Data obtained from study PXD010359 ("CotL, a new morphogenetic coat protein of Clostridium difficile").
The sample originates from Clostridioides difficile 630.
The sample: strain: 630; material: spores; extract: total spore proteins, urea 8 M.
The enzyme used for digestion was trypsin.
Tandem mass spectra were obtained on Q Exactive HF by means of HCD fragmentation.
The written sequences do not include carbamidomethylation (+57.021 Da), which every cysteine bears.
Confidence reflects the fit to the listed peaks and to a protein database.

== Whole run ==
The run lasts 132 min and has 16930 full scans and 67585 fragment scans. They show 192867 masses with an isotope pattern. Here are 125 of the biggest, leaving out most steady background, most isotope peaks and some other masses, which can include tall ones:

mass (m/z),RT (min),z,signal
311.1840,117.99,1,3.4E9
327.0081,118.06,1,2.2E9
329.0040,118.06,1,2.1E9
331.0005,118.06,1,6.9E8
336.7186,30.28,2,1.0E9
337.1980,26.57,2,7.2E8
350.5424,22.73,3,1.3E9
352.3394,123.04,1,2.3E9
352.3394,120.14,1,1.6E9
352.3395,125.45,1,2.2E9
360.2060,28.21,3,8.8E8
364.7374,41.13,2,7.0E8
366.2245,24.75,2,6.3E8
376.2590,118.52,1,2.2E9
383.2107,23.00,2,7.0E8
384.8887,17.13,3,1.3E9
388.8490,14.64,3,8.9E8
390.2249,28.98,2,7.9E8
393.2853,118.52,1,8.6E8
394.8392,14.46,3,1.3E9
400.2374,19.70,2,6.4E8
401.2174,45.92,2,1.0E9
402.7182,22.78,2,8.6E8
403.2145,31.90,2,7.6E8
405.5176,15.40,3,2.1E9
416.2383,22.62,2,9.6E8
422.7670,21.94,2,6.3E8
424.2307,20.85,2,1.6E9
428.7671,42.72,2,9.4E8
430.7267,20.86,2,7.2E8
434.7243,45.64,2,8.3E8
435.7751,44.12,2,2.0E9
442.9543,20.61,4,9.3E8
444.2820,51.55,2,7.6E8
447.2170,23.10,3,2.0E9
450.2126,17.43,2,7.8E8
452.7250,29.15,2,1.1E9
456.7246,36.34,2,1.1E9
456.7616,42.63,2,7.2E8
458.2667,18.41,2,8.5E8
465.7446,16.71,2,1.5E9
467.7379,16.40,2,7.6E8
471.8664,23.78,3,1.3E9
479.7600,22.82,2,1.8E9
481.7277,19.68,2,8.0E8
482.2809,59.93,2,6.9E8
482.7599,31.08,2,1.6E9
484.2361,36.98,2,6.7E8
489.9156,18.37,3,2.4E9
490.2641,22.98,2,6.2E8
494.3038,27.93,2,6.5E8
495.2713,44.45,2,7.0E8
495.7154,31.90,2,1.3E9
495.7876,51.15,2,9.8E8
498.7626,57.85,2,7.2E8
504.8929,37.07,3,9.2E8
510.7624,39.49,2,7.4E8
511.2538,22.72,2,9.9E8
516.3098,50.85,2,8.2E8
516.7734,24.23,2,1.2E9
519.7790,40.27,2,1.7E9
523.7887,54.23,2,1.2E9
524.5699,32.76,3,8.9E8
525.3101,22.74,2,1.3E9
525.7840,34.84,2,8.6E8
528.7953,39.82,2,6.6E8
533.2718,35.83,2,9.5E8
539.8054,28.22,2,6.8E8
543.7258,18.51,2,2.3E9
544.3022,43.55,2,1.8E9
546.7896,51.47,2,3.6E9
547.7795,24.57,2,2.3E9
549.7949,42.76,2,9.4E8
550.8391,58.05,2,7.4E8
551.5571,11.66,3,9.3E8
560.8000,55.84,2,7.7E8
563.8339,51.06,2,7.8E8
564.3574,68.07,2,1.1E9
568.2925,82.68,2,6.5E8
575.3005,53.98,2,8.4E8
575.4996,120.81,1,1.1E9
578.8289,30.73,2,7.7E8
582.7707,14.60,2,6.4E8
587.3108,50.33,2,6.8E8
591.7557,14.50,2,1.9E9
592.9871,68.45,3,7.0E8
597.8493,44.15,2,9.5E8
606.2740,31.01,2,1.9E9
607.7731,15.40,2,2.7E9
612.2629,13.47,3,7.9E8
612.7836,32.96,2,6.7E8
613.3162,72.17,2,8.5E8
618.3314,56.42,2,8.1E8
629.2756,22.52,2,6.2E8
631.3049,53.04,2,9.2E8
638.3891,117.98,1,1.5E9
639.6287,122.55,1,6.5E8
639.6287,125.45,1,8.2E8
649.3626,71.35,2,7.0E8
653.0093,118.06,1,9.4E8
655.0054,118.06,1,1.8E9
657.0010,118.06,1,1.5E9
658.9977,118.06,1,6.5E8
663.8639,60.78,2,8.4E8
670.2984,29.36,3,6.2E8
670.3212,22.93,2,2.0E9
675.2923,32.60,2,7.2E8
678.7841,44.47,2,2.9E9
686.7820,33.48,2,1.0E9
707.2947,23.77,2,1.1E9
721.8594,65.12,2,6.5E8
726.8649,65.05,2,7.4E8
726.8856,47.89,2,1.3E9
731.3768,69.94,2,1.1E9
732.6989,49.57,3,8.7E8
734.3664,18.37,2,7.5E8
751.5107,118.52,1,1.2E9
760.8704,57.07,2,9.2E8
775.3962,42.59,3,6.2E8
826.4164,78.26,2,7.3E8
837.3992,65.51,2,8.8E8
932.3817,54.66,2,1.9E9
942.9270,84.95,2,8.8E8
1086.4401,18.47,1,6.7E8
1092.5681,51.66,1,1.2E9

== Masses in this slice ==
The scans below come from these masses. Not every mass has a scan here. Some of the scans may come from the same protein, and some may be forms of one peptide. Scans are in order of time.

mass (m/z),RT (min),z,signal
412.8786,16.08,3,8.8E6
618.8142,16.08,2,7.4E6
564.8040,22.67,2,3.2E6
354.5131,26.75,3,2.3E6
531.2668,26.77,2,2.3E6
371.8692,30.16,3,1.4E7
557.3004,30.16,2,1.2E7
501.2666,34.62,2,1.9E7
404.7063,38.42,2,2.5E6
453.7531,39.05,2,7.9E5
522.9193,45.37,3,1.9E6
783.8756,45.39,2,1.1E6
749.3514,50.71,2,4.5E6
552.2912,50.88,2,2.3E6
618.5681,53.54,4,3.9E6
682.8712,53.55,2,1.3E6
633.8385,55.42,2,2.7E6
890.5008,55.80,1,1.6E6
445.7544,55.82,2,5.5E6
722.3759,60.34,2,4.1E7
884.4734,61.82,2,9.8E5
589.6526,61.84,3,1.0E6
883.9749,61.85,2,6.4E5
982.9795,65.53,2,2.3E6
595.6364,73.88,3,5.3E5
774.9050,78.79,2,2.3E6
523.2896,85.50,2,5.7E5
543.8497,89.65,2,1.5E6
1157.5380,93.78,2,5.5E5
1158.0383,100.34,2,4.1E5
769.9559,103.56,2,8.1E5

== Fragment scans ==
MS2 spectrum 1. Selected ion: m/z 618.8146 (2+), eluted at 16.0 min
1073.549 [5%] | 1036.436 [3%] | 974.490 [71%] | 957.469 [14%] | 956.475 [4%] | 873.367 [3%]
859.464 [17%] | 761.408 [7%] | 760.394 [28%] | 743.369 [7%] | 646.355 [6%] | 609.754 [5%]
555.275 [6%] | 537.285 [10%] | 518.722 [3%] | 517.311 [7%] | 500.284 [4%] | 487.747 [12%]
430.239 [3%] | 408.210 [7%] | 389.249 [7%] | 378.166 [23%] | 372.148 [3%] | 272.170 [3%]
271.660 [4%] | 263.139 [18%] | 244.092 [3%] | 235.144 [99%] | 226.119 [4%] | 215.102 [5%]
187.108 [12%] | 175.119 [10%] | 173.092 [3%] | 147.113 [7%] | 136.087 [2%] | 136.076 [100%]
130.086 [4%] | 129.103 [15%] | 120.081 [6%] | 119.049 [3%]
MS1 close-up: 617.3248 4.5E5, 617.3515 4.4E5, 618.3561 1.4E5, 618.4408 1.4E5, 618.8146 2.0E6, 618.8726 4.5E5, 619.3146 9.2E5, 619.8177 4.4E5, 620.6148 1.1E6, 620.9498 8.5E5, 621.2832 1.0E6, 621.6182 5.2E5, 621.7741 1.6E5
Marked peaks: 147.11 y(1); 389.25 y(3); 517.31 y(4); 646.36 y(5); 760.39 y(6); 859.46 y(7); 430.24 y(7)^2; 974.49 y(8); 487.75 y(8)^2; 1073.55 y(9); 537.29 y(9)^2; 263.14 b(2); 378.17 b(3); 129.10 y(1)-H2O; 130.09 y(1)-NH3; 500.28 y(4)-NH3; 743.37 y(6)-NH3; 956.48 y(8)-H2O; 957.47 y(8)-NH3; 235.14 a(2); 187.11 int VD-CO; 215.10 int VD; 244.09 int NE; 372.15 int NEQ; 136.08 immonium Y
Interpretation: YVDVNEQNKK
Conf.: 0.99
Other candidates: -
Protein: Acyl-CoA N-acyltransferase (CD630_36190, Q181L9)

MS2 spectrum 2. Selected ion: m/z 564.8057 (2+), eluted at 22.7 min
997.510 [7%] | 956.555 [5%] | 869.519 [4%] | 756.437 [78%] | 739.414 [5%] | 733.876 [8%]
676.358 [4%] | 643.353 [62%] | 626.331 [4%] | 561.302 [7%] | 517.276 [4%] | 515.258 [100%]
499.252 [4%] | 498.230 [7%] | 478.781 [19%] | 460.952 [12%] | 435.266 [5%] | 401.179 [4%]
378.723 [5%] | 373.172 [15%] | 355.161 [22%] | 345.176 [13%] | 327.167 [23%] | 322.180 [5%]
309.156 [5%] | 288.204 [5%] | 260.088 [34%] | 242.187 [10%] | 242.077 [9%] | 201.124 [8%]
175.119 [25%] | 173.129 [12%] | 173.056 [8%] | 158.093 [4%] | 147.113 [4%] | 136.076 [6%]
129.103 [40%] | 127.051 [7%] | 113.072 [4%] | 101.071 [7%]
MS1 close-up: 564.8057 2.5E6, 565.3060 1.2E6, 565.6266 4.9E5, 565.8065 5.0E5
Marked peaks: 175.12 y(1); 515.26 y(4); 643.35 y(5); 322.18 y(5)^2; 756.44 y(6); 378.72 y(6)^2; 869.52 y(7); 435.27 y(7)^2; 956.56 y(8); 478.78 y(8)^2; 173.06 b(2); 260.09 b(3); 373.17 b(4); 158.09 y(1)-NH3; 401.18 y(3)-NH3; 498.23 y(4)-NH3; 626.33 y(5)-NH3; 739.41 y(6)-NH3; 242.08 b(3)-H2O; 355.16 b(4)-H2O; 345.18 a(4); 173.13 int SI-CO; 201.12 int SI; 242.19 int LK
Interpretation: GDSILKPNER
Conf.: 0.99
Other candidates: -
Protein: M18 family aminopeptidase (CD630_03290, Q18D72)

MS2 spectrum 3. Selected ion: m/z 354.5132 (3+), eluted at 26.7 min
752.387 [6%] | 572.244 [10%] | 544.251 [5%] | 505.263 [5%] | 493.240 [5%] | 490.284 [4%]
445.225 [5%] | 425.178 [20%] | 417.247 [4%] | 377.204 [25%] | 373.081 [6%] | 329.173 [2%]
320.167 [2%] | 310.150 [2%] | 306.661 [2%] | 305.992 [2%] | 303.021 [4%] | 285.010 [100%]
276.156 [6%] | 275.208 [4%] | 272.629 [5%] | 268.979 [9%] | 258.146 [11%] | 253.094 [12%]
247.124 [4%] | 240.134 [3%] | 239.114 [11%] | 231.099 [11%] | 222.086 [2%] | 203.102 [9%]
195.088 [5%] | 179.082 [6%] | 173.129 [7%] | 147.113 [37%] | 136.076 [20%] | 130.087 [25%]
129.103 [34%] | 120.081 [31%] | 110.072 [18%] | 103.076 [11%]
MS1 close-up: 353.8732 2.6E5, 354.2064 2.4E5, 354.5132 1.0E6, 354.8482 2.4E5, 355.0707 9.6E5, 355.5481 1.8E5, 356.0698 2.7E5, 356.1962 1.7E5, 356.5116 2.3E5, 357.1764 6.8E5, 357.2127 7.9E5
Marked peaks: 147.11 y(1); 276.16 y(2); 377.20 y(3); 490.28 y(4); 752.39 y(6); 445.23 y(7)^2; 310.15 b(3); 425.18 b(4); 572.24 b(5); 129.10 y(1)-H2O; 130.09 y(1)-NH3; 258.15 y(2)-H2O; 544.25 a(5); 203.10 int TE-CO; 231.10 int TE; 239.11 int TH; 253.09 int HD; 110.07 immonium H; 120.08 immonium F
Interpretation: ATHDFLTEK
Conf.: 0.99
Other candidates: -
Protein: Acyl-CoA N-acyltransferase (CD630_36190, Q181L9)

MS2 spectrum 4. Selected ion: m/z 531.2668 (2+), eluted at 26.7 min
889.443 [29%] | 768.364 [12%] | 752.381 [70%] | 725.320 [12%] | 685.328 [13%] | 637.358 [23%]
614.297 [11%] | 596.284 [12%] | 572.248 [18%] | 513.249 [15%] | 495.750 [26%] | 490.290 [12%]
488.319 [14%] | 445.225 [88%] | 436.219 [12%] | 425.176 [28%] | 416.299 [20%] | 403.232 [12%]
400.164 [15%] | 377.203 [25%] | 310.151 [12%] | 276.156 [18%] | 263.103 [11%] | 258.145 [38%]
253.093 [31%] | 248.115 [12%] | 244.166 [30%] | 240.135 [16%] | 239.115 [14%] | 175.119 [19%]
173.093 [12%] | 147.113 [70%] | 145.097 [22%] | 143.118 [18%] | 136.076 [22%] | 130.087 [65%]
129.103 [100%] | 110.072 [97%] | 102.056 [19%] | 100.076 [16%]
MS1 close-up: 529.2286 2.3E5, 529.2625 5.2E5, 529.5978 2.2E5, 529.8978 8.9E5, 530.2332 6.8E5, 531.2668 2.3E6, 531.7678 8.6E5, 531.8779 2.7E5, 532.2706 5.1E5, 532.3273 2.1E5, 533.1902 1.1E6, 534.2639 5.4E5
The same neutral mass as scan 3, at another charge and at about the same time. Shared peaks include scan 3's b(4), b(5), y(1), y(2), y(3), y(4), y(6) and y(7)^2.
Marked peaks: 147.11 y(1); 276.16 y(2); 377.20 y(3); 490.29 y(4); 637.36 y(5); 752.38 y(6); 889.44 y(7); 445.23 y(7)^2; 495.75 y(8)^2; 173.09 b(2); 310.15 b(3); 425.18 b(4); 572.25 b(5); 685.33 b(6); 129.10 y(1)-H2O; 130.09 y(1)-NH3; 258.15 y(2)-H2O; 436.22 y(7)-H2O^2; 768.36 b(7)-H2O; 145.10 a(2); 239.12 int TH; 253.09 int HD; 263.10 int DF; 400.16 int HDF; 513.25 int HDFL; 102.06 immonium E; 110.07 immonium H
Interpretation: ATHDFLTEK
Conf.: 0.99
Other candidates: -
Protein: Acyl-CoA N-acyltransferase (CD630_36190, Q181L9)

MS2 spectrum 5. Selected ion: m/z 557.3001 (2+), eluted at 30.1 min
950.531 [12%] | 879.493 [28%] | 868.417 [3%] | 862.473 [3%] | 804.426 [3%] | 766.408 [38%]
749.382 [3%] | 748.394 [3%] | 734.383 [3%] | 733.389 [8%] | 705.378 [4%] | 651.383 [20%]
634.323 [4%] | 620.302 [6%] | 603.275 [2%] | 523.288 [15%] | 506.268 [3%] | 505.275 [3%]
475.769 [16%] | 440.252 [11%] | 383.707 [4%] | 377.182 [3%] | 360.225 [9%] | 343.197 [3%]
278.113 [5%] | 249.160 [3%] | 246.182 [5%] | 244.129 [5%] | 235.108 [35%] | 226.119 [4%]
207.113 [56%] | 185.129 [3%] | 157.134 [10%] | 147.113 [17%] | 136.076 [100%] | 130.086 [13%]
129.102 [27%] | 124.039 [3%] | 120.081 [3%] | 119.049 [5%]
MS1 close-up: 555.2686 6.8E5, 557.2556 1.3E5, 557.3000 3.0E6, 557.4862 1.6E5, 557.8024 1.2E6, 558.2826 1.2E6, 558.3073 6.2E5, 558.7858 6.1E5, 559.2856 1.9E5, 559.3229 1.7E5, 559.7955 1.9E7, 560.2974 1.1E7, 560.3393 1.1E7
Marked peaks: 147.11 y(1); 246.18 y(2); 360.23 y(3); 523.29 y(4); 651.38 y(5); 766.41 y(6); 383.71 y(6)^2; 879.49 y(7); 440.25 y(7)^2; 950.53 y(8); 475.77 y(8)^2; 235.11 b(2); 868.42 b(7); 129.10 y(1)-H2O; 130.09 y(1)-NH3; 343.20 y(3)-NH3; 505.28 y(4)-H2O; 748.39 y(6)-H2O; 749.38 y(6)-NH3; 862.47 y(7)-NH3; 207.11 a(2); 157.13 int AI-CO; 185.13 int AI; 244.13 int DK; 278.11 int YN; 377.18 int YNV; 136.08 immonium Y
Interpretation: YAIDKYNVK
Conf.: 0.99
Other candidates: -
Protein: Acyl-CoA N-acyltransferase (CD630_36190, Q181L9)

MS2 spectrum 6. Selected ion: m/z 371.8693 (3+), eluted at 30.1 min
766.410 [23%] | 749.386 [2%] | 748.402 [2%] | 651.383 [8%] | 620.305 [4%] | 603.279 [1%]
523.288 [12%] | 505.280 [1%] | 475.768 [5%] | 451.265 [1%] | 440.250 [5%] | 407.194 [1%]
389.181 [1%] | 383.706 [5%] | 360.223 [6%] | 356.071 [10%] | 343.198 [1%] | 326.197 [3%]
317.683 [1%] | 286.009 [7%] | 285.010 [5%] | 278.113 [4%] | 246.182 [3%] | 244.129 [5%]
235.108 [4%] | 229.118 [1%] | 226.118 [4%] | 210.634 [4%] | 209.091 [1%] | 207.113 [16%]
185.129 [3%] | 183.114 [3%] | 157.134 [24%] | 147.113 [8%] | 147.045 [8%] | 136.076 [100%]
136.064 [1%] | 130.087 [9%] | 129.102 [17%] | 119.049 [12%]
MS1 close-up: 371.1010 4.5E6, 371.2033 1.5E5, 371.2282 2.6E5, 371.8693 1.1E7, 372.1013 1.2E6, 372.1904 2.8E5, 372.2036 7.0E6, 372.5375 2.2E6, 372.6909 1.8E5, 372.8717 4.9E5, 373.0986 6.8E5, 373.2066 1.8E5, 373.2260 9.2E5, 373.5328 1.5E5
Same neutral mass as scan 5, at another charge and at about the same time. Shared peaks include scan 5's y(2), y(3), y(4), y(5), y(6), y(6)^2, y(7)^2 and y(8)^2.
Marked peaks: 147.11 y(1); 246.18 y(2); 360.22 y(3); 523.29 y(4); 651.38 y(5); 326.20 y(5)^2; 766.41 y(6); 383.71 y(6)^2; 440.25 y(7)^2; 475.77 y(8)^2; 235.11 b(2); 129.10 y(1)-H2O; 130.09 y(1)-NH3; 343.20 y(3)-NH3; 505.28 y(4)-H2O; 317.68 y(5)-NH3^2; 748.40 y(6)-H2O; 749.39 y(6)-NH3; 207.11 a(2); 157.13 int AI-CO; 185.13 int AI; 229.12 int ID; 244.13 int DK; 278.11 int YN; 407.19 int DKY; 136.08 immonium Y
Interpretation: YAIDKYNVK
Conf.: 0.99
Other candidates: -
Protein: Acyl-CoA N-acyltransferase (CD630_36190, Q181L9)

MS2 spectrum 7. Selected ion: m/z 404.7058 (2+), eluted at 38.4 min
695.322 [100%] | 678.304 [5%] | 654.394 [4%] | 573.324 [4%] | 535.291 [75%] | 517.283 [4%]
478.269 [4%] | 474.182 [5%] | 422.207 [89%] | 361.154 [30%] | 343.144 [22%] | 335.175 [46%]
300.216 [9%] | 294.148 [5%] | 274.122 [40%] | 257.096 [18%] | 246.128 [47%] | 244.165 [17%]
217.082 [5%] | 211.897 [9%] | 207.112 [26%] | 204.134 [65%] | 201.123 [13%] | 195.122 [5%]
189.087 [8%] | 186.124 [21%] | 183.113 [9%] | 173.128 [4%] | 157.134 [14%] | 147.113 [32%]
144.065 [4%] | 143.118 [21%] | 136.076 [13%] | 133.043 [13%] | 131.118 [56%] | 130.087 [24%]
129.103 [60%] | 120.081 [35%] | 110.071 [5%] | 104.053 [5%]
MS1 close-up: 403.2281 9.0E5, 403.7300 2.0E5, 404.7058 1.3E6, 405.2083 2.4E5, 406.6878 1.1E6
Marked peaks: 147.11 y(1); 204.13 y(2); 335.18 y(3); 422.21 y(4); 535.29 y(5); 695.32 y(6); 274.12 b(2); 129.10 y(1)-H2O; 130.09 y(1)-NH3; 186.12 y(2)-H2O; 517.28 y(5)-H2O; 246.13 a(2); 173.13 int IS-CO; 183.11 int IS-H2O; 201.12 int IS; 343.14 int CIS-H2O; 361.15 int CIS; 104.05 immonium M; 133.04 immonium C(cam)
Interpretation: ICISMGK
Conf.: 0.99
Other candidates: -
Protein: M18 family aminopeptidase (CD630_03290, Q18D72)

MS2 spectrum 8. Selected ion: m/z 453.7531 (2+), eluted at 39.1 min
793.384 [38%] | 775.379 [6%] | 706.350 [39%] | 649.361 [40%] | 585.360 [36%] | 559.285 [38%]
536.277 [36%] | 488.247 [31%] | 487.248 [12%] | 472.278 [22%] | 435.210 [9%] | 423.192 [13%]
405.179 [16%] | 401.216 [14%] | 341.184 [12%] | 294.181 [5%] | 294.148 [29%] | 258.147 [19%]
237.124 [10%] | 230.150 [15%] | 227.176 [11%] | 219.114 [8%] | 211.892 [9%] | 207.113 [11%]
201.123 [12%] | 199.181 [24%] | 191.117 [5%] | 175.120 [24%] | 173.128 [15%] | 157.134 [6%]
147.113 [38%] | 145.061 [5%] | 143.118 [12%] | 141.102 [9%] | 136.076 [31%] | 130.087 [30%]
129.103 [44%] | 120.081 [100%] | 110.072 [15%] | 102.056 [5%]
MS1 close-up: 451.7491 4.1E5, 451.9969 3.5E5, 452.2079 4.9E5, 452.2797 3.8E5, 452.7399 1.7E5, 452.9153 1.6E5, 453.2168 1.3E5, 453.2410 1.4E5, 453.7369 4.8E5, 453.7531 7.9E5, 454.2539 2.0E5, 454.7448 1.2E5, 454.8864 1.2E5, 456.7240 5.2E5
Marked peaks: 147.11 y(1); 294.15 y(2); 423.19 y(3); 536.28 y(4); 649.36 y(5); 145.06 b(2); 258.15 b(3); 129.10 y(1)-H2O; 130.09 y(1)-NH3; 405.18 y(3)-H2O; 472.28 y(4)-CH4SO; 585.36 y(5)-CH4SO; 230.15 a(3); 102.06 immonium E
Interpretation: SGIILEM[Oxidation]K
Conf.: 0.99
Other candidates: -
Protein: Acyl-CoA N-acyltransferase (CD630_36190, Q181L9)

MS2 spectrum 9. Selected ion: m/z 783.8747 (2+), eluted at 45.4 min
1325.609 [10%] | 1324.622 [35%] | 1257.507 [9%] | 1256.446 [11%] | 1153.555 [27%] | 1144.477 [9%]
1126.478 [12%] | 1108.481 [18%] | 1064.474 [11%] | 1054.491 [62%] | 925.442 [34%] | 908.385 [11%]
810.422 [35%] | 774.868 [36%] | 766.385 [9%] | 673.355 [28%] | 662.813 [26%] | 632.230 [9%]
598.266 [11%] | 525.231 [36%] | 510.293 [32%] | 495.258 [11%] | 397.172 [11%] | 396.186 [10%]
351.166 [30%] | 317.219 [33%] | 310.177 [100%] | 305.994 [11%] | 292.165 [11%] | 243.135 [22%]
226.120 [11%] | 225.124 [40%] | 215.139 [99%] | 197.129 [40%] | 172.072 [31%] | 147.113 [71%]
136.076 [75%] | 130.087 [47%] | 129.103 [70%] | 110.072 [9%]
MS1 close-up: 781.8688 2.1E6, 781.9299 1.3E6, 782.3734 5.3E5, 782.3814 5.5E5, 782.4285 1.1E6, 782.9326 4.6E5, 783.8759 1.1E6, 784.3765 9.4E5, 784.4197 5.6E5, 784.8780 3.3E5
Marked peaks: 147.11 y(1); 310.18 y(2); 510.29 y(4); 673.36 y(5); 810.42 y(6); 925.44 y(7); 1054.49 y(8); 1153.56 y(9); 1324.62 y(11); 662.81 y(11)^2; 243.14 b(2); 129.10 y(1)-H2O; 130.09 y(1)-NH3; 292.17 y(2)-H2O; 225.12 b(2)-H2O; 396.19 b(4)-H2O; 397.17 b(4)-NH3; 495.26 b(5)-H2O; 1126.48 b(10)-H2O; 215.14 a(2); 774.87 precursor-H2O^2; 172.07 int GN; 110.07 immonium H; 136.08 immonium Y
Interpretation: ELGNVEDHYSIYK
Conf.: 0.99
Other candidates: -
Protein: M18 family aminopeptidase (CD630_03290, Q18D72)

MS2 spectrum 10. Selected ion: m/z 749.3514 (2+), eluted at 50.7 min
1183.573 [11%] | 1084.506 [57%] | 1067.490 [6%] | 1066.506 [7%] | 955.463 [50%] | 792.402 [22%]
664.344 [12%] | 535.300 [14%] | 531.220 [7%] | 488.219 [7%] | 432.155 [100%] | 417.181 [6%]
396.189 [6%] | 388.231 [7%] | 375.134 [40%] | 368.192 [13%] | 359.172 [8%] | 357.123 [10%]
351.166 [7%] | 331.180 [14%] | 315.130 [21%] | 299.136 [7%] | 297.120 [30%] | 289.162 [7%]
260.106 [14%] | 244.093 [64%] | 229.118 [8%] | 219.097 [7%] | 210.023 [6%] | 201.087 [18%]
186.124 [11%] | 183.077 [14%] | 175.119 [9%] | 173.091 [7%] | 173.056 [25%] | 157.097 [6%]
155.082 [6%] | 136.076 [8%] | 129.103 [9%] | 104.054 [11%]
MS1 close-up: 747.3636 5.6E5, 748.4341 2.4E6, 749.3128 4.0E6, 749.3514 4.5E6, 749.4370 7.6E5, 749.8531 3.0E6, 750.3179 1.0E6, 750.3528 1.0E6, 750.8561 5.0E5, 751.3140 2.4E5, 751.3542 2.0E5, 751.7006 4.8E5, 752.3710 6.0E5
Marked peaks: 175.12 y(1); 289.16 y(2); 388.23 y(3); 535.30 y(4); 664.34 y(5); 792.40 y(6); 955.46 y(7); 1084.51 y(8); 1183.57 y(9); 201.09 b(2); 315.13 b(3); 183.08 b(2)-H2O; 297.12 b(3)-H2O; 396.19 b(4)-H2O; 173.09 a(2); 229.12 int VE; 136.08 immonium Y
Interpretation: EANVEYQEFVNR
Conf.: 0.99
Other candidates: -
Protein: M18 family aminopeptidase (CD630_03290, Q18D72)

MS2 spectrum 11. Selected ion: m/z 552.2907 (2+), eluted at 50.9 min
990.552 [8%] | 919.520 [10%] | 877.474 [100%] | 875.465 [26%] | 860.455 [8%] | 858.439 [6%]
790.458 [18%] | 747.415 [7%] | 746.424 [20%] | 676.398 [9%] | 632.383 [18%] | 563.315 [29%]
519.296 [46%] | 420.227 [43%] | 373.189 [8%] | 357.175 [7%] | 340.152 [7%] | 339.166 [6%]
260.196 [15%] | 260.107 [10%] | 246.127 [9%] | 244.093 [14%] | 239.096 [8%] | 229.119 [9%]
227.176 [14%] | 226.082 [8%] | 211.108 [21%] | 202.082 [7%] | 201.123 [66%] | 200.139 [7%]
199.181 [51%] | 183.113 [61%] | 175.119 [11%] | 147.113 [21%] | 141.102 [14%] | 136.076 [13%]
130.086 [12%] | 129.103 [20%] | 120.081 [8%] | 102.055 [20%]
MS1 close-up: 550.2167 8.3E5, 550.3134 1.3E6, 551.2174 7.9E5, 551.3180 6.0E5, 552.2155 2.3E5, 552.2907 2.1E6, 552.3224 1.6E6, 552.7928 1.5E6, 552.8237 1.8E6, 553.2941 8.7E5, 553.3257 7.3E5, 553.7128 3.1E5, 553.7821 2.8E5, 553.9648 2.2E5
Marked peaks: 147.11 y(1); 260.20 y(2); 420.23 y(3); 519.30 y(4); 632.38 y(5); 746.42 y(6); 875.47 y(7); 229.12 b(2); 129.10 y(1)-H2O; 130.09 y(1)-NH3; 858.44 y(7)-NH3; 211.11 b(2)-H2O; 340.15 b(3)-H2O; 102.06 a(1); 201.12 a(2); 226.08 int EN-H2O; 244.09 int EN; 260.11 int VC; 339.17 int ENI-H2O; 357.18 int ENI; 373.19 int IVC
Interpretation: EVENIVCIK
Conf.: 0.99
Other candidates: -
Protein: Acyl-CoA N-acyltransferase (CD630_36190, Q181L9)

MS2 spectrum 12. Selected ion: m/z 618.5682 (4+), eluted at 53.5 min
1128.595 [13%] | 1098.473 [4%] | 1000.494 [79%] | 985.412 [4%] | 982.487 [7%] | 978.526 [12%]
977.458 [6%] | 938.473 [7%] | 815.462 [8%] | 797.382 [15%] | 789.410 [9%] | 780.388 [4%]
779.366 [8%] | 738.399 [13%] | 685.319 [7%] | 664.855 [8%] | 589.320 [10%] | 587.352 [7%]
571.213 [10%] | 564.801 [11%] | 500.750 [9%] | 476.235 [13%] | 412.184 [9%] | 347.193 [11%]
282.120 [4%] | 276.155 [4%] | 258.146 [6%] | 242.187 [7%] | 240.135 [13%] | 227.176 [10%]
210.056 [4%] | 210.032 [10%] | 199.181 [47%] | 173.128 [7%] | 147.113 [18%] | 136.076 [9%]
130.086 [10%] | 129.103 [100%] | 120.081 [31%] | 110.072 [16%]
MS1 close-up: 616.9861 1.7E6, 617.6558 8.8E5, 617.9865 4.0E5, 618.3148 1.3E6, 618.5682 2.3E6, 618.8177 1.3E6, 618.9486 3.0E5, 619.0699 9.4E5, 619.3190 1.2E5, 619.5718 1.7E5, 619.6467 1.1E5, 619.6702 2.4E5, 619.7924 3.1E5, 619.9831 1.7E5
Marked peaks: 147.11 y(1); 276.16 y(2); 347.19 y(3); 476.24 y(4); 589.32 y(5); 789.41 y(7); 1000.49 y(9); 500.75 y(9)^2; 1128.60 y(10); 564.80 y(10)^2; 664.86 y(12)^2; 738.40 y(13)^2; 938.47 y(17)^2; 227.18 b(2); 797.38 b(8); 129.10 y(1)-H2O; 130.09 y(1)-NH3; 258.15 y(2)-H2O; 982.49 y(9)-H2O; 779.37 b(8)-H2O; 977.46 b(10)-H2O; 199.18 a(2); 242.19 int IK; 282.12 int GSH; 412.18 int PNAE; 110.07 immonium H; 120.08 immonium F
Interpretation: IIGSHSDSPTFSIKPNAEIEAEK picked at isotope +1
Conf.: 0.99
Other candidates: -
Protein: M18 family aminopeptidase (CD630_03290, Q18D72)

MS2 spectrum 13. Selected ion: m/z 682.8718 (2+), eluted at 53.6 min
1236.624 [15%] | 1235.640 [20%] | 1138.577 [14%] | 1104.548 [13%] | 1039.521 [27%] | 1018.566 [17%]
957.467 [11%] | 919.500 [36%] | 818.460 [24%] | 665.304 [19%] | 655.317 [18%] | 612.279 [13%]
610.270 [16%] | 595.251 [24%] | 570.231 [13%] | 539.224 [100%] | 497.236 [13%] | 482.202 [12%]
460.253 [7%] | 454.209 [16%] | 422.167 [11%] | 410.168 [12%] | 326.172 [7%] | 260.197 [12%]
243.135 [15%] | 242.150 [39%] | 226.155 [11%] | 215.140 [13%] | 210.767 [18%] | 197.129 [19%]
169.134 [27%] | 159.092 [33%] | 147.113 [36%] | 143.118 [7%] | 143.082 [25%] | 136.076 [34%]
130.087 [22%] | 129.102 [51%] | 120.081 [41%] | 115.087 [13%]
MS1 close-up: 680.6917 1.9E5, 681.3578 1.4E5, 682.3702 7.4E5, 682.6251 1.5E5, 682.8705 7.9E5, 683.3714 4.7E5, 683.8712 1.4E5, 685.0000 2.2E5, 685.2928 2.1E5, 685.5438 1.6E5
Marked peaks: 147.11 y(1); 260.20 y(2); 1039.52 y(8); 1138.58 y(9); 1235.64 y(10); 226.16 b(2); 957.47 b(8); 1104.55 b(9); 129.10 y(1)-H2O; 130.09 y(1)-NH3; 326.17 int PVE; 120.08 immonium F
Interpretation: KPVEEICTFIK picked at isotope +1
Conf.: 0.99
Other candidates: -
Protein: Nitroreductase (CD630_25720, Q182R2)

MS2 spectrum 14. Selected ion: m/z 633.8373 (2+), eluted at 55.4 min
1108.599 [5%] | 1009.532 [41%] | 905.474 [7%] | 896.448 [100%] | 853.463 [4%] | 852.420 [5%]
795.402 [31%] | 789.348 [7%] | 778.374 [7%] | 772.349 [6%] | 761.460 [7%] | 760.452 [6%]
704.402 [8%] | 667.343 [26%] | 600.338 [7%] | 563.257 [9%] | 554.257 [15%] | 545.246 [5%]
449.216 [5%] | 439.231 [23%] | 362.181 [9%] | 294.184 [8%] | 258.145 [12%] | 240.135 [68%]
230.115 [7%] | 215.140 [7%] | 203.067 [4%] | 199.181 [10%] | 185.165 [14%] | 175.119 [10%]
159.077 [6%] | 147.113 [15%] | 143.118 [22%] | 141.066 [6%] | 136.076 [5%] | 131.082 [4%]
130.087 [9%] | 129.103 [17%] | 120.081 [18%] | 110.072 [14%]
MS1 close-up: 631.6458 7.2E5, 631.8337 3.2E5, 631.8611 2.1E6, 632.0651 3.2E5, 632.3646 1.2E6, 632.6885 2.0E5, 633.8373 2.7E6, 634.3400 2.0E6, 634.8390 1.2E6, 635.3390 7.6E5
Marked peaks: 175.12 y(1); 439.23 y(3); 554.26 y(4); 667.34 y(5); 795.40 y(6); 896.45 y(7); 1009.53 y(8); 1108.60 y(9); 159.08 b(2); 258.15 b(3); 600.34 b(6); 778.37 y(6)-NH3; 141.07 b(2)-H2O; 240.14 b(3)-H2O; 131.08 a(2); 215.14 int IT; 230.12 int TQ; 136.08 immonium Y
Interpretation: GTVITQLDTYR
Conf.: 0.99
Other candidates: -
Protein: Nitrilase/cyanide hydratase and apolipoprotein N-acyltransferase (CD630_27370, Q183H2)

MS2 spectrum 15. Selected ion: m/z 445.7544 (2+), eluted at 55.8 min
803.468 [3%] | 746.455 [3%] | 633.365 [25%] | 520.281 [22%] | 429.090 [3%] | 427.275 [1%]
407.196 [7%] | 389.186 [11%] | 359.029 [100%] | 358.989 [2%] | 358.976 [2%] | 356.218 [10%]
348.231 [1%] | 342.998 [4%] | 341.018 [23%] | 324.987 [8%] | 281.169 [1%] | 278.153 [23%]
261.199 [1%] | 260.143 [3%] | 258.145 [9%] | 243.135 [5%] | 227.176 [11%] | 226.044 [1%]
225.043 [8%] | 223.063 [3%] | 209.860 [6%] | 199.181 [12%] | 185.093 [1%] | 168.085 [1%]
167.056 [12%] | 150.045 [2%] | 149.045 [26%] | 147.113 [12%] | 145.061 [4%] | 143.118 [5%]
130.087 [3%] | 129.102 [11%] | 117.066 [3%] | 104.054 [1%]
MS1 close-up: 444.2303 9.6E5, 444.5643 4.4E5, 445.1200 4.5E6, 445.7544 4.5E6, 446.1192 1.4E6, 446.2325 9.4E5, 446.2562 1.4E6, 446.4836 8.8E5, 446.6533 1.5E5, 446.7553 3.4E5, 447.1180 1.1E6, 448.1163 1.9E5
Compared with scan 8, this peptide measures about 16.00 Da lighter. The peaks in common include that scan's b(2), b(3) and y(1). Moved by the same mass: scan 8's y(2) to 278.15, y(3) to 407.20, y(4) to 520.28, y(5) to 633.37.
Marked peaks: 147.11 y(1); 278.15 y(2); 407.20 y(3); 520.28 y(4); 633.37 y(5); 746.46 y(6); 803.47 y(7); 145.06 b(2); 258.15 b(3); 129.10 y(1)-H2O; 130.09 y(1)-NH3; 260.14 y(2)-H2O; 389.19 y(3)-H2O; 117.07 a(2); 356.22 int ILE; 104.05 immonium M
Interpretation: SGIILEMK
Conf.: 0.99
Other candidates: -
Protein: Acyl-CoA N-acyltransferase (CD630_36190, Q181L9)

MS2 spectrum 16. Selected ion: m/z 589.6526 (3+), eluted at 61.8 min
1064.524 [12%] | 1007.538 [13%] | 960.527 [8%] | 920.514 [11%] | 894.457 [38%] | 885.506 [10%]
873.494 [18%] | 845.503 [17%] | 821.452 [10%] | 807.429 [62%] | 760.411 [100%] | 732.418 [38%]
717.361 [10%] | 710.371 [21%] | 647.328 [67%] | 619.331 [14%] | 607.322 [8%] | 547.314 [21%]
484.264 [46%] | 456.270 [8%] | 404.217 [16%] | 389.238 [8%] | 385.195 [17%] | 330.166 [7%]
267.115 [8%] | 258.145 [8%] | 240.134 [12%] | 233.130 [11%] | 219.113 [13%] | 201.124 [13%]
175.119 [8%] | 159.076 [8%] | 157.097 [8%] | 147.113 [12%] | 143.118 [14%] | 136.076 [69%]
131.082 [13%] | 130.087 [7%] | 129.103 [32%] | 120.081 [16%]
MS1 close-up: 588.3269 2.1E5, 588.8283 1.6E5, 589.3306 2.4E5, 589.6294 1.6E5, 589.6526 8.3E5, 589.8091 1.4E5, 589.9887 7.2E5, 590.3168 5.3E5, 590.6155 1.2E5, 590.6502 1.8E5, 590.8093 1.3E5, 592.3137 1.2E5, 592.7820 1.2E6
Marked peaks: 147.11 y(1); 389.24 y(3); 547.31 y(5); 710.37 y(6); 807.43 y(7); 404.22 y(7)^2; 894.46 y(8); 1007.54 y(9); 385.20 b(3); 484.26 b(4); 647.33 b(5); 760.41 b(6); 873.49 b(7); 960.53 b(8); 129.10 y(1)-H2O; 130.09 y(1)-NH3; 258.15 y(2)-H2O; 456.27 a(4); 619.33 a(5); 732.42 a(6); 845.50 a(7); 131.08 int GT-CO; 159.08 int GT; 201.12 int IS; 136.08 immonium Y
Interpretation: RNNVYLISPYGTLEK
Conf.: 0.99
Other candidates: -
Protein: Nitrilase/cyanide hydratase and apolipoprotein N-acyltransferase (CD630_27370, Q183H2)

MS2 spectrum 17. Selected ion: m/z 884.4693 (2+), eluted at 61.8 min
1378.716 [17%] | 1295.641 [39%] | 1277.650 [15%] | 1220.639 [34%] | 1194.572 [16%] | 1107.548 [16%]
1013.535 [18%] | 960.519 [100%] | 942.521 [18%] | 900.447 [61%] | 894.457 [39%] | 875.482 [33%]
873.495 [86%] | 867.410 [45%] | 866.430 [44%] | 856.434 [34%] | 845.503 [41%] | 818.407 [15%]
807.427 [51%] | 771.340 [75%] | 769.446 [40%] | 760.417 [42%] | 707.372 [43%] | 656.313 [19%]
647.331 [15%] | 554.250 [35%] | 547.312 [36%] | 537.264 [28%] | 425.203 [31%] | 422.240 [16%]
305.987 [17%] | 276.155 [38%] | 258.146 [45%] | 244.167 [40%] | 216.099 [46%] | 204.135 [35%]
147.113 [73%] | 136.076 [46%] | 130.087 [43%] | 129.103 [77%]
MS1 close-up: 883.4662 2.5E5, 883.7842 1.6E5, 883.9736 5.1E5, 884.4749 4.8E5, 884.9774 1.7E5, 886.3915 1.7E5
Marked peaks: 147.11 y(1); 276.16 y(2); 547.31 y(5); 807.43 y(7); 894.46 y(8); 647.33 b(5); 760.42 b(6); 873.50 b(7); 960.52 b(8); 1220.64 b(10); 1277.65 b(11); 1378.72 b(12); 129.10 y(1)-H2O; 130.09 y(1)-NH3; 258.15 y(2)-H2O; 942.52 b(8)-H2O; 845.50 a(7); 136.08 immonium Y
Interpretation: RNNVYLISPYGTLEK picked at isotope +1
Conf.: 0.90
Other candidates: -
Protein: Nitrilase/cyanide hydratase and apolipoprotein N-acyltransferase (CD630_27370, Q183H2)

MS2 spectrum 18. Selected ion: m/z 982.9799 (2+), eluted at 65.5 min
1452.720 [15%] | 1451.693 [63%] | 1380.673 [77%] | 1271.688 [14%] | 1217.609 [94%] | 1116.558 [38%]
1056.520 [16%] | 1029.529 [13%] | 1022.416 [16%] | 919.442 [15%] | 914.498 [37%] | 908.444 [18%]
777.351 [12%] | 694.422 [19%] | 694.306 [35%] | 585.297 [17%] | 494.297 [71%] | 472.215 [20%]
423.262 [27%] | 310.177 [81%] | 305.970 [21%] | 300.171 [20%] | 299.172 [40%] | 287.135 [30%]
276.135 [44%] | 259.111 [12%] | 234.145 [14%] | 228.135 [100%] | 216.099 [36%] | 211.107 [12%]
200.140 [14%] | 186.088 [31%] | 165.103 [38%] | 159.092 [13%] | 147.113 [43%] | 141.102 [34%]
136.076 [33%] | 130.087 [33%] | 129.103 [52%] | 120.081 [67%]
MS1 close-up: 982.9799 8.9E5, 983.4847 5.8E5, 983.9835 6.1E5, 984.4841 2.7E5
Marked peaks: 147.11 y(1); 310.18 y(2); 423.26 y(3); 494.30 y(4); 694.42 y(6); 914.50 y(8); 1029.53 y(9); 1116.56 y(10); 1217.61 y(11); 1380.67 y(12); 228.14 b(2); 299.17 b(3); 585.30 b(6); 129.10 y(1)-H2O; 130.09 y(1)-NH3; 211.11 b(2)-NH3; 200.14 a(2); 186.09 int NA; 216.10 int SQ; 287.14 int ASQ; 136.08 immonium Y
Interpretation: INASQAYTSDGYSIAIYK
Conf.: 0.99
Other candidates: -
Protein: M18 family aminopeptidase (CD630_03290, Q18D72)

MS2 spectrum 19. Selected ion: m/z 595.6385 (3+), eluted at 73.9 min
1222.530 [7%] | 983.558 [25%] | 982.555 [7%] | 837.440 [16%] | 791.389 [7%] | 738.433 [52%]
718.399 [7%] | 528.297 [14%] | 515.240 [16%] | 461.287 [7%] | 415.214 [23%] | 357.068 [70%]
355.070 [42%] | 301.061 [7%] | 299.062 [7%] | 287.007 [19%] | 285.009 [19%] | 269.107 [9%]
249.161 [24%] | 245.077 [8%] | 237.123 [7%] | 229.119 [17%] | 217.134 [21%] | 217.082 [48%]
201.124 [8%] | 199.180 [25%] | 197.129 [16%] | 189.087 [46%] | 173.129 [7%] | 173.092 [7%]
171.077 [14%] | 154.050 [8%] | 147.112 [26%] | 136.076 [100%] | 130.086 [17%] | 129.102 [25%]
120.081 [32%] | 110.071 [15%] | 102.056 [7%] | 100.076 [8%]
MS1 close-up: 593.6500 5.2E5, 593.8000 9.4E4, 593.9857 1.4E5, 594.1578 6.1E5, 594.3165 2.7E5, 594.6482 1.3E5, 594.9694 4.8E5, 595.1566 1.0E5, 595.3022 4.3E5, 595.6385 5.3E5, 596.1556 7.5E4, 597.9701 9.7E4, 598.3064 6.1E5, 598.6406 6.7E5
Marked peaks: 147.11 y(1); 415.21 y(3); 528.30 y(4); 738.43 y(6); 982.56 y(8); 217.08 b(2); 129.10 y(1)-H2O; 130.09 y(1)-NH3; 189.09 a(2); 461.29 int PILH; 102.06 immonium E; 110.07 immonium H; 120.08 immonium F; 983.56 y(8) M+1
Interpretation: SEIDGQGNPFPILHMK picked at isotope +2
Conf.: 0.90
Other candidates: -
Protein: Acyl-CoA N-acyltransferase (CD630_36190, Q181L9)

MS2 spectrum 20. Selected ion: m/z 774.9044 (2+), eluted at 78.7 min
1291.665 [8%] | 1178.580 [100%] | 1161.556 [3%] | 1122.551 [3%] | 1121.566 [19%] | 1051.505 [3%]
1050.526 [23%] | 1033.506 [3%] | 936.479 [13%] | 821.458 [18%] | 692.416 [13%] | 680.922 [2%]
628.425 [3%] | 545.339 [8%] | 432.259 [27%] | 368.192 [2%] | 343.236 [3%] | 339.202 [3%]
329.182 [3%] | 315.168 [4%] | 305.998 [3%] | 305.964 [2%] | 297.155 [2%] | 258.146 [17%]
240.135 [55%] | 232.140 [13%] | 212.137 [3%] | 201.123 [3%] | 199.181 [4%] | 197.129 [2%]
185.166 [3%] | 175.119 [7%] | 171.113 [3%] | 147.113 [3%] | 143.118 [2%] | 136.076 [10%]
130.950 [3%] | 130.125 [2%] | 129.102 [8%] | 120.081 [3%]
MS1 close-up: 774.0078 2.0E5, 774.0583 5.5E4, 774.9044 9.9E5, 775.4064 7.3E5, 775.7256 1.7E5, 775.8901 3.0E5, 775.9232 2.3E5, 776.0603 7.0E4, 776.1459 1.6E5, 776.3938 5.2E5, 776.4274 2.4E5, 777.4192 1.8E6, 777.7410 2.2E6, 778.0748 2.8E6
Marked peaks: 175.12 y(1); 232.14 y(2); 432.26 y(4); 545.34 y(5); 692.42 y(6); 821.46 y(7); 936.48 y(8); 1050.53 y(9); 1121.57 y(10); 1178.58 y(11); 1291.67 y(12); 258.15 b(3); 1033.51 y(9)-NH3; 1161.56 y(11)-NH3; 240.14 b(3)-H2O; 143.12 int IG-CO; 171.11 int IG; 201.12 int SL; 120.08 immonium F
Interpretation: GSLIGANDEFISIGR
Conf.: 0.99
Other candidates: -
Protein: M18 family aminopeptidase (CD630_03290, Q18D72)

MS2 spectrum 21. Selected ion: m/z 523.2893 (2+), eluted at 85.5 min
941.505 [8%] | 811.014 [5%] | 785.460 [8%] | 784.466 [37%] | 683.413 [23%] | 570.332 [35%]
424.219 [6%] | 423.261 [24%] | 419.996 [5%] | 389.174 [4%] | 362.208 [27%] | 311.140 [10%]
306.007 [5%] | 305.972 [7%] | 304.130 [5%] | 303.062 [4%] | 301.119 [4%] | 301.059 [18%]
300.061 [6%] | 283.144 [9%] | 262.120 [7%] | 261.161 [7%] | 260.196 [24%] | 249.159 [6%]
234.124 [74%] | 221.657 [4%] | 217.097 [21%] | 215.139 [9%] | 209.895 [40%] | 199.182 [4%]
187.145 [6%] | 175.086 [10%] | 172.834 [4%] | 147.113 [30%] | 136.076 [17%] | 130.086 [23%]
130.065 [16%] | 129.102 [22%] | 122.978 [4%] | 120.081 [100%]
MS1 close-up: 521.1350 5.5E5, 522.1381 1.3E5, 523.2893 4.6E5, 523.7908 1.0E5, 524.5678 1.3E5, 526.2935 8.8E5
Marked peaks: 147.11 y(1); 260.20 y(2); 423.26 y(3); 570.33 y(4); 683.41 y(5); 784.47 y(6); 262.12 b(2); 129.10 y(1)-H2O; 130.09 y(1)-NH3; 234.12 a(2); 187.15 int TL-CO; 215.14 int TL; 261.16 int LF; 283.14 int FY-CO; 311.14 int FY; 362.21 int FTL; 120.08 immonium F; 136.08 immonium Y
Interpretation: NFTLFYLK
Conf.: 0.98
Other candidates: -
Protein: Nitroreductase (CD630_25720, Q182R2)

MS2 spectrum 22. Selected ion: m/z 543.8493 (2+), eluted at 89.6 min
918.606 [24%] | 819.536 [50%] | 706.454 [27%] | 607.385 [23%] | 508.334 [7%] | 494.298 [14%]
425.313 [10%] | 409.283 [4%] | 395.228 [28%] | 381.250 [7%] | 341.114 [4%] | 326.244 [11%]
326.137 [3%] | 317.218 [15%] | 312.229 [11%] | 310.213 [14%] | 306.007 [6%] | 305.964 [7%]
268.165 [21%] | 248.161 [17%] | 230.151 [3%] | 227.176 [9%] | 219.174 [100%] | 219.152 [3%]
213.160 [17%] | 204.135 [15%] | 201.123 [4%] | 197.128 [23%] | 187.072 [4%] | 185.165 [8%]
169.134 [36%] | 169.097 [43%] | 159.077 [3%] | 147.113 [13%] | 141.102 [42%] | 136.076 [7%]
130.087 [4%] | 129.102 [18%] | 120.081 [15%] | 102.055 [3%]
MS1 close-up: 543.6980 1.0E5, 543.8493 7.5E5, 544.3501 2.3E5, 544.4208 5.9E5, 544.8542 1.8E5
Marked peaks: 147.11 y(1); 248.16 y(2); 395.23 y(3); 494.30 y(4); 607.39 y(5); 706.45 y(6); 819.54 y(7); 918.61 y(8); 508.33 y(9)^2; 169.10 b(2); 268.17 b(3); 381.25 b(4); 129.10 y(1)-H2O; 130.09 y(1)-NH3; 230.15 y(2)-H2O; 141.10 a(2); 169.13 int PV-CO; 185.17 int VL-CO; 197.13 int PV; 213.16 int VL; 310.21 int PVL; 312.23 int VLV; 326.24 int LVL; 409.28 int PVLV; 425.31 int VLVL; 120.08 immonium F
Interpretation: APVLVLVFTK
Conf.: 0.99
Other candidates: -
Protein: Nitroreductase (CD630_25720, Q182R2)

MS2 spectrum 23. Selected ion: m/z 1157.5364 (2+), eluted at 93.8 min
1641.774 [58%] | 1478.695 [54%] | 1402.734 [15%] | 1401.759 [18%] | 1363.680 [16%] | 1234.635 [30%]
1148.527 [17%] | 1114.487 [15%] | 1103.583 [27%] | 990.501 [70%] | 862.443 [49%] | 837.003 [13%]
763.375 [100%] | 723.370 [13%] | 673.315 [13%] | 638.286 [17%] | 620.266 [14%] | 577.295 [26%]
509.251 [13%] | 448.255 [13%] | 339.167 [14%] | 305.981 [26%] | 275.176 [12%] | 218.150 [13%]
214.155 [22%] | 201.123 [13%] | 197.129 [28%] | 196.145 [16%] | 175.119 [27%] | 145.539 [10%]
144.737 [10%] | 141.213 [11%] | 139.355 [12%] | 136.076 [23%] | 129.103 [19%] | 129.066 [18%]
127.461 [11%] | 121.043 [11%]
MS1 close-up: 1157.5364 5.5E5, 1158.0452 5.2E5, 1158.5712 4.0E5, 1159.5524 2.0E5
Marked peaks: 175.12 y(1); 448.26 y(4); 577.30 y(5); 763.38 y(6); 862.44 y(7); 990.50 y(8); 1103.58 y(9); 1234.64 y(10); 1363.68 y(11); 1478.70 y(12); 1641.77 y(13); 673.32 b(6); 339.17 b(3)-NH3; 214.16 a(2); 1148.53 precursor-H2O^2; 136.08 immonium Y
Interpretation: QINSTEYDEMLQVWESSVR
Conf.: 0.99
Other candidates: -
Protein: Acyl-CoA N-acyltransferase (CD630_36190, Q181L9)

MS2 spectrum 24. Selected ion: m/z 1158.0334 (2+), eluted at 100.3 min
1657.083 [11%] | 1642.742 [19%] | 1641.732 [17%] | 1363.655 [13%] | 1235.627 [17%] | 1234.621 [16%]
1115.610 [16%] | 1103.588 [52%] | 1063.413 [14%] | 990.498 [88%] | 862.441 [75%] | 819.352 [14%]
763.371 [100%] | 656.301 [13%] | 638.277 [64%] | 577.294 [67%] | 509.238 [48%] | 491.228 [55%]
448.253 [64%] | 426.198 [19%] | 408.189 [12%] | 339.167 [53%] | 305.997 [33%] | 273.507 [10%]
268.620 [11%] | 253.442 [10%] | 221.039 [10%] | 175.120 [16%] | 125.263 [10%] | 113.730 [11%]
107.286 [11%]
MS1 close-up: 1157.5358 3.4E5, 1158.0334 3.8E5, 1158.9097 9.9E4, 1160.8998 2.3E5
Marked peaks: 175.12 y(1); 448.25 y(4); 577.29 y(5); 763.37 y(6); 862.44 y(7); 990.50 y(8); 1103.59 y(9); 1234.62 y(10); 1363.66 y(11); 1641.73 y(13); 339.17 b(3)-NH3; 426.20 b(4)-NH3; 656.30 b(6)-NH3; 819.35 b(7)-NH3; 1063.41 b(9)-NH3; 1235.63 y(10) M+1; 1642.74 y(13) M+1
Interpretation: QINSTEYDEMLQVWESSVR picked at isotope +1
Conf.: 0.85
Other candidates: Q[Deamidated]INSTEYDEMLQVWESSVR (prob. 0.10)
The extra dalton could be deamidation or an isotope peak.
Protein: Acyl-CoA N-acyltransferase (CD630_36190, Q181L9)

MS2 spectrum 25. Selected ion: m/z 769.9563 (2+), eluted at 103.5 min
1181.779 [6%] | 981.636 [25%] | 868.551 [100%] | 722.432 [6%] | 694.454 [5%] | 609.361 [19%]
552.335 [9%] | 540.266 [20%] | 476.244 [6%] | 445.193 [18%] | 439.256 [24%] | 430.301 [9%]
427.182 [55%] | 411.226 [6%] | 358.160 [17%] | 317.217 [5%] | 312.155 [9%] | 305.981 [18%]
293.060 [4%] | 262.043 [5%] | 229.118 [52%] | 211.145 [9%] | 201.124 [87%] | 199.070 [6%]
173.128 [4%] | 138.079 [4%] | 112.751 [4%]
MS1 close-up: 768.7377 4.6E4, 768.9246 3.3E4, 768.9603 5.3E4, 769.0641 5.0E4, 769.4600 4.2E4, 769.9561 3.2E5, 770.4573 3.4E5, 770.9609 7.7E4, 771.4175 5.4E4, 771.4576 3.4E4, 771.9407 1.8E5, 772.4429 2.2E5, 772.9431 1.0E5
Marked peaks: 317.22 y(3); 430.30 y(4); 868.55 y(8); 981.64 y(9); 229.12 b(2); 358.16 b(3); 445.19 b(4); 427.18 b(4)-H2O; 540.27 b(5)-H2O; 201.12 a(2); 211.15 int IP; 439.26 int PLVE; 552.34 int PLVEI; 609.36 int PLVEIG
Interpretation: DIESLIPLVEIGLK
Conf.: 0.99
Other candidates: -
Protein: Acyl-CoA N-acyltransferase (CD630_36190, Q181L9)

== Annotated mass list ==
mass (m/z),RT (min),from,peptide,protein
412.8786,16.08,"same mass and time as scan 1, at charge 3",YVDVNEQNKK,Acyl-CoA N-acyltransferase (Q181L9)
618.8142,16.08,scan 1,YVDVNEQNKK,Acyl-CoA N-acyltransferase (Q181L9)
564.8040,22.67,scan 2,GDSILKPNER,M18 family aminopeptidase (Q18D72)
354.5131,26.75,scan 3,ATHDFLTEK,Acyl-CoA N-acyltransferase (Q181L9)
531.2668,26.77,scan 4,ATHDFLTEK,Acyl-CoA N-acyltransferase (Q181L9)
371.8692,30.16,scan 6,YAIDKYNVK,Acyl-CoA N-acyltransferase (Q181L9)
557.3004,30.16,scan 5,YAIDKYNVK,Acyl-CoA N-acyltransferase (Q181L9)
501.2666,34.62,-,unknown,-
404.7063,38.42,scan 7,ICISMGK,M18 family aminopeptidase (Q18D72)
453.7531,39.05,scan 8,SGIILEM[Oxidation]K,Acyl-CoA N-acyltransferase (Q181L9)
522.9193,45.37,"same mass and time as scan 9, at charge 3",ELGNVEDHYSIYK,M18 family aminopeptidase (Q18D72)
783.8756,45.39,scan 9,ELGNVEDHYSIYK,M18 family aminopeptidase (Q18D72)
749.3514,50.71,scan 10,EANVEYQEFVNR,M18 family aminopeptidase (Q18D72)
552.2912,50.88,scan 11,EVENIVCIK,Acyl-CoA N-acyltransferase (Q181L9)
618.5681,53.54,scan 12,IIGSHSDSPTFSIKPNAEIEAEK picked at isotope +1,M18 family aminopeptidase (Q18D72)
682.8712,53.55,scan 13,KPVEEICTFIK picked at isotope +1,Nitroreductase (Q182R2)
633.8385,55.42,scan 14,GTVITQLDTYR,Nitrilase/cyanide hydratase and apolipoprotein N-acyltransferase (Q183H2)
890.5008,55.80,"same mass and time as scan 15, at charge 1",SGIILEMK,Acyl-CoA N-acyltransferase (Q181L9)
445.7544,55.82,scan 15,SGIILEMK,Acyl-CoA N-acyltransferase (Q181L9)
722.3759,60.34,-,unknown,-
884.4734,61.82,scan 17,RNNVYLISPYGTLEK picked at isotope +1,Nitrilase/cyanide hydratase and apolipoprotein N-acyltransferase (Q183H2)
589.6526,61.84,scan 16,RNNVYLISPYGTLEK,Nitrilase/cyanide hydratase and apolipoprotein N-acyltransferase (Q183H2)
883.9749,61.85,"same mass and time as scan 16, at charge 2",RNNVYLISPYGTLEK,Nitrilase/cyanide hydratase and apolipoprotein N-acyltransferase (Q183H2)
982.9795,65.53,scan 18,INASQAYTSDGYSIAIYK,M18 family aminopeptidase (Q18D72)
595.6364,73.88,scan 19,SEIDGQGNPFPILHMK picked at isotope +2,Acyl-CoA N-acyltransferase (Q181L9)
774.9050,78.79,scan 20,GSLIGANDEFISIGR,M18 family aminopeptidase (Q18D72)
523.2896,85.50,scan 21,NFTLFYLK,Nitroreductase (Q182R2)
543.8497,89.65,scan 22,APVLVLVFTK,Nitroreductase (Q182R2)
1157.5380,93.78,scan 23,QINSTEYDEMLQVWESSVR,Acyl-CoA N-acyltransferase (Q181L9)
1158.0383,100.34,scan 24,QINSTEYDEMLQVWESSVR picked at isotope +1,Acyl-CoA N-acyltransferase (Q181L9)
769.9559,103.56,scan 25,DIESLIPLVEIGLK,Acyl-CoA N-acyltransferase (Q181L9)

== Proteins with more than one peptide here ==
- Scans 1, 3, 4, 5, 6, 8, 11, 15, 19, 23, 24 and 25: 8 peptides of Acyl-CoA N-acyltransferase (CD630_36190, Q181L9). These scans cover residues 3-61, 98-116 and 132-147 of its 149 residues.
- Scans 2, 7, 9, 10, 12, 18 and 20: 7 peptides of M18 family aminopeptidase (CD630_03290, Q18D72). These scans cover residues 79-101, 134-143, 222-236, 290-296, 343-360, 365-376 and 412-424 of its 432 residues.
- Scans 13, 21 and 22: 3 peptides of Nitroreductase (CD630_25720, Q182R2). These scans cover residues 91-108 and 208-218 of its 218 residues.
- Scans 14, 16 and 17: 2 peptides of Nitrilase/cyanide hydratase and apolipoprotein N-acyltransferase (CD630_27370, Q183H2). These scans cover residues 82-96 and 226-236 of its 268 residues.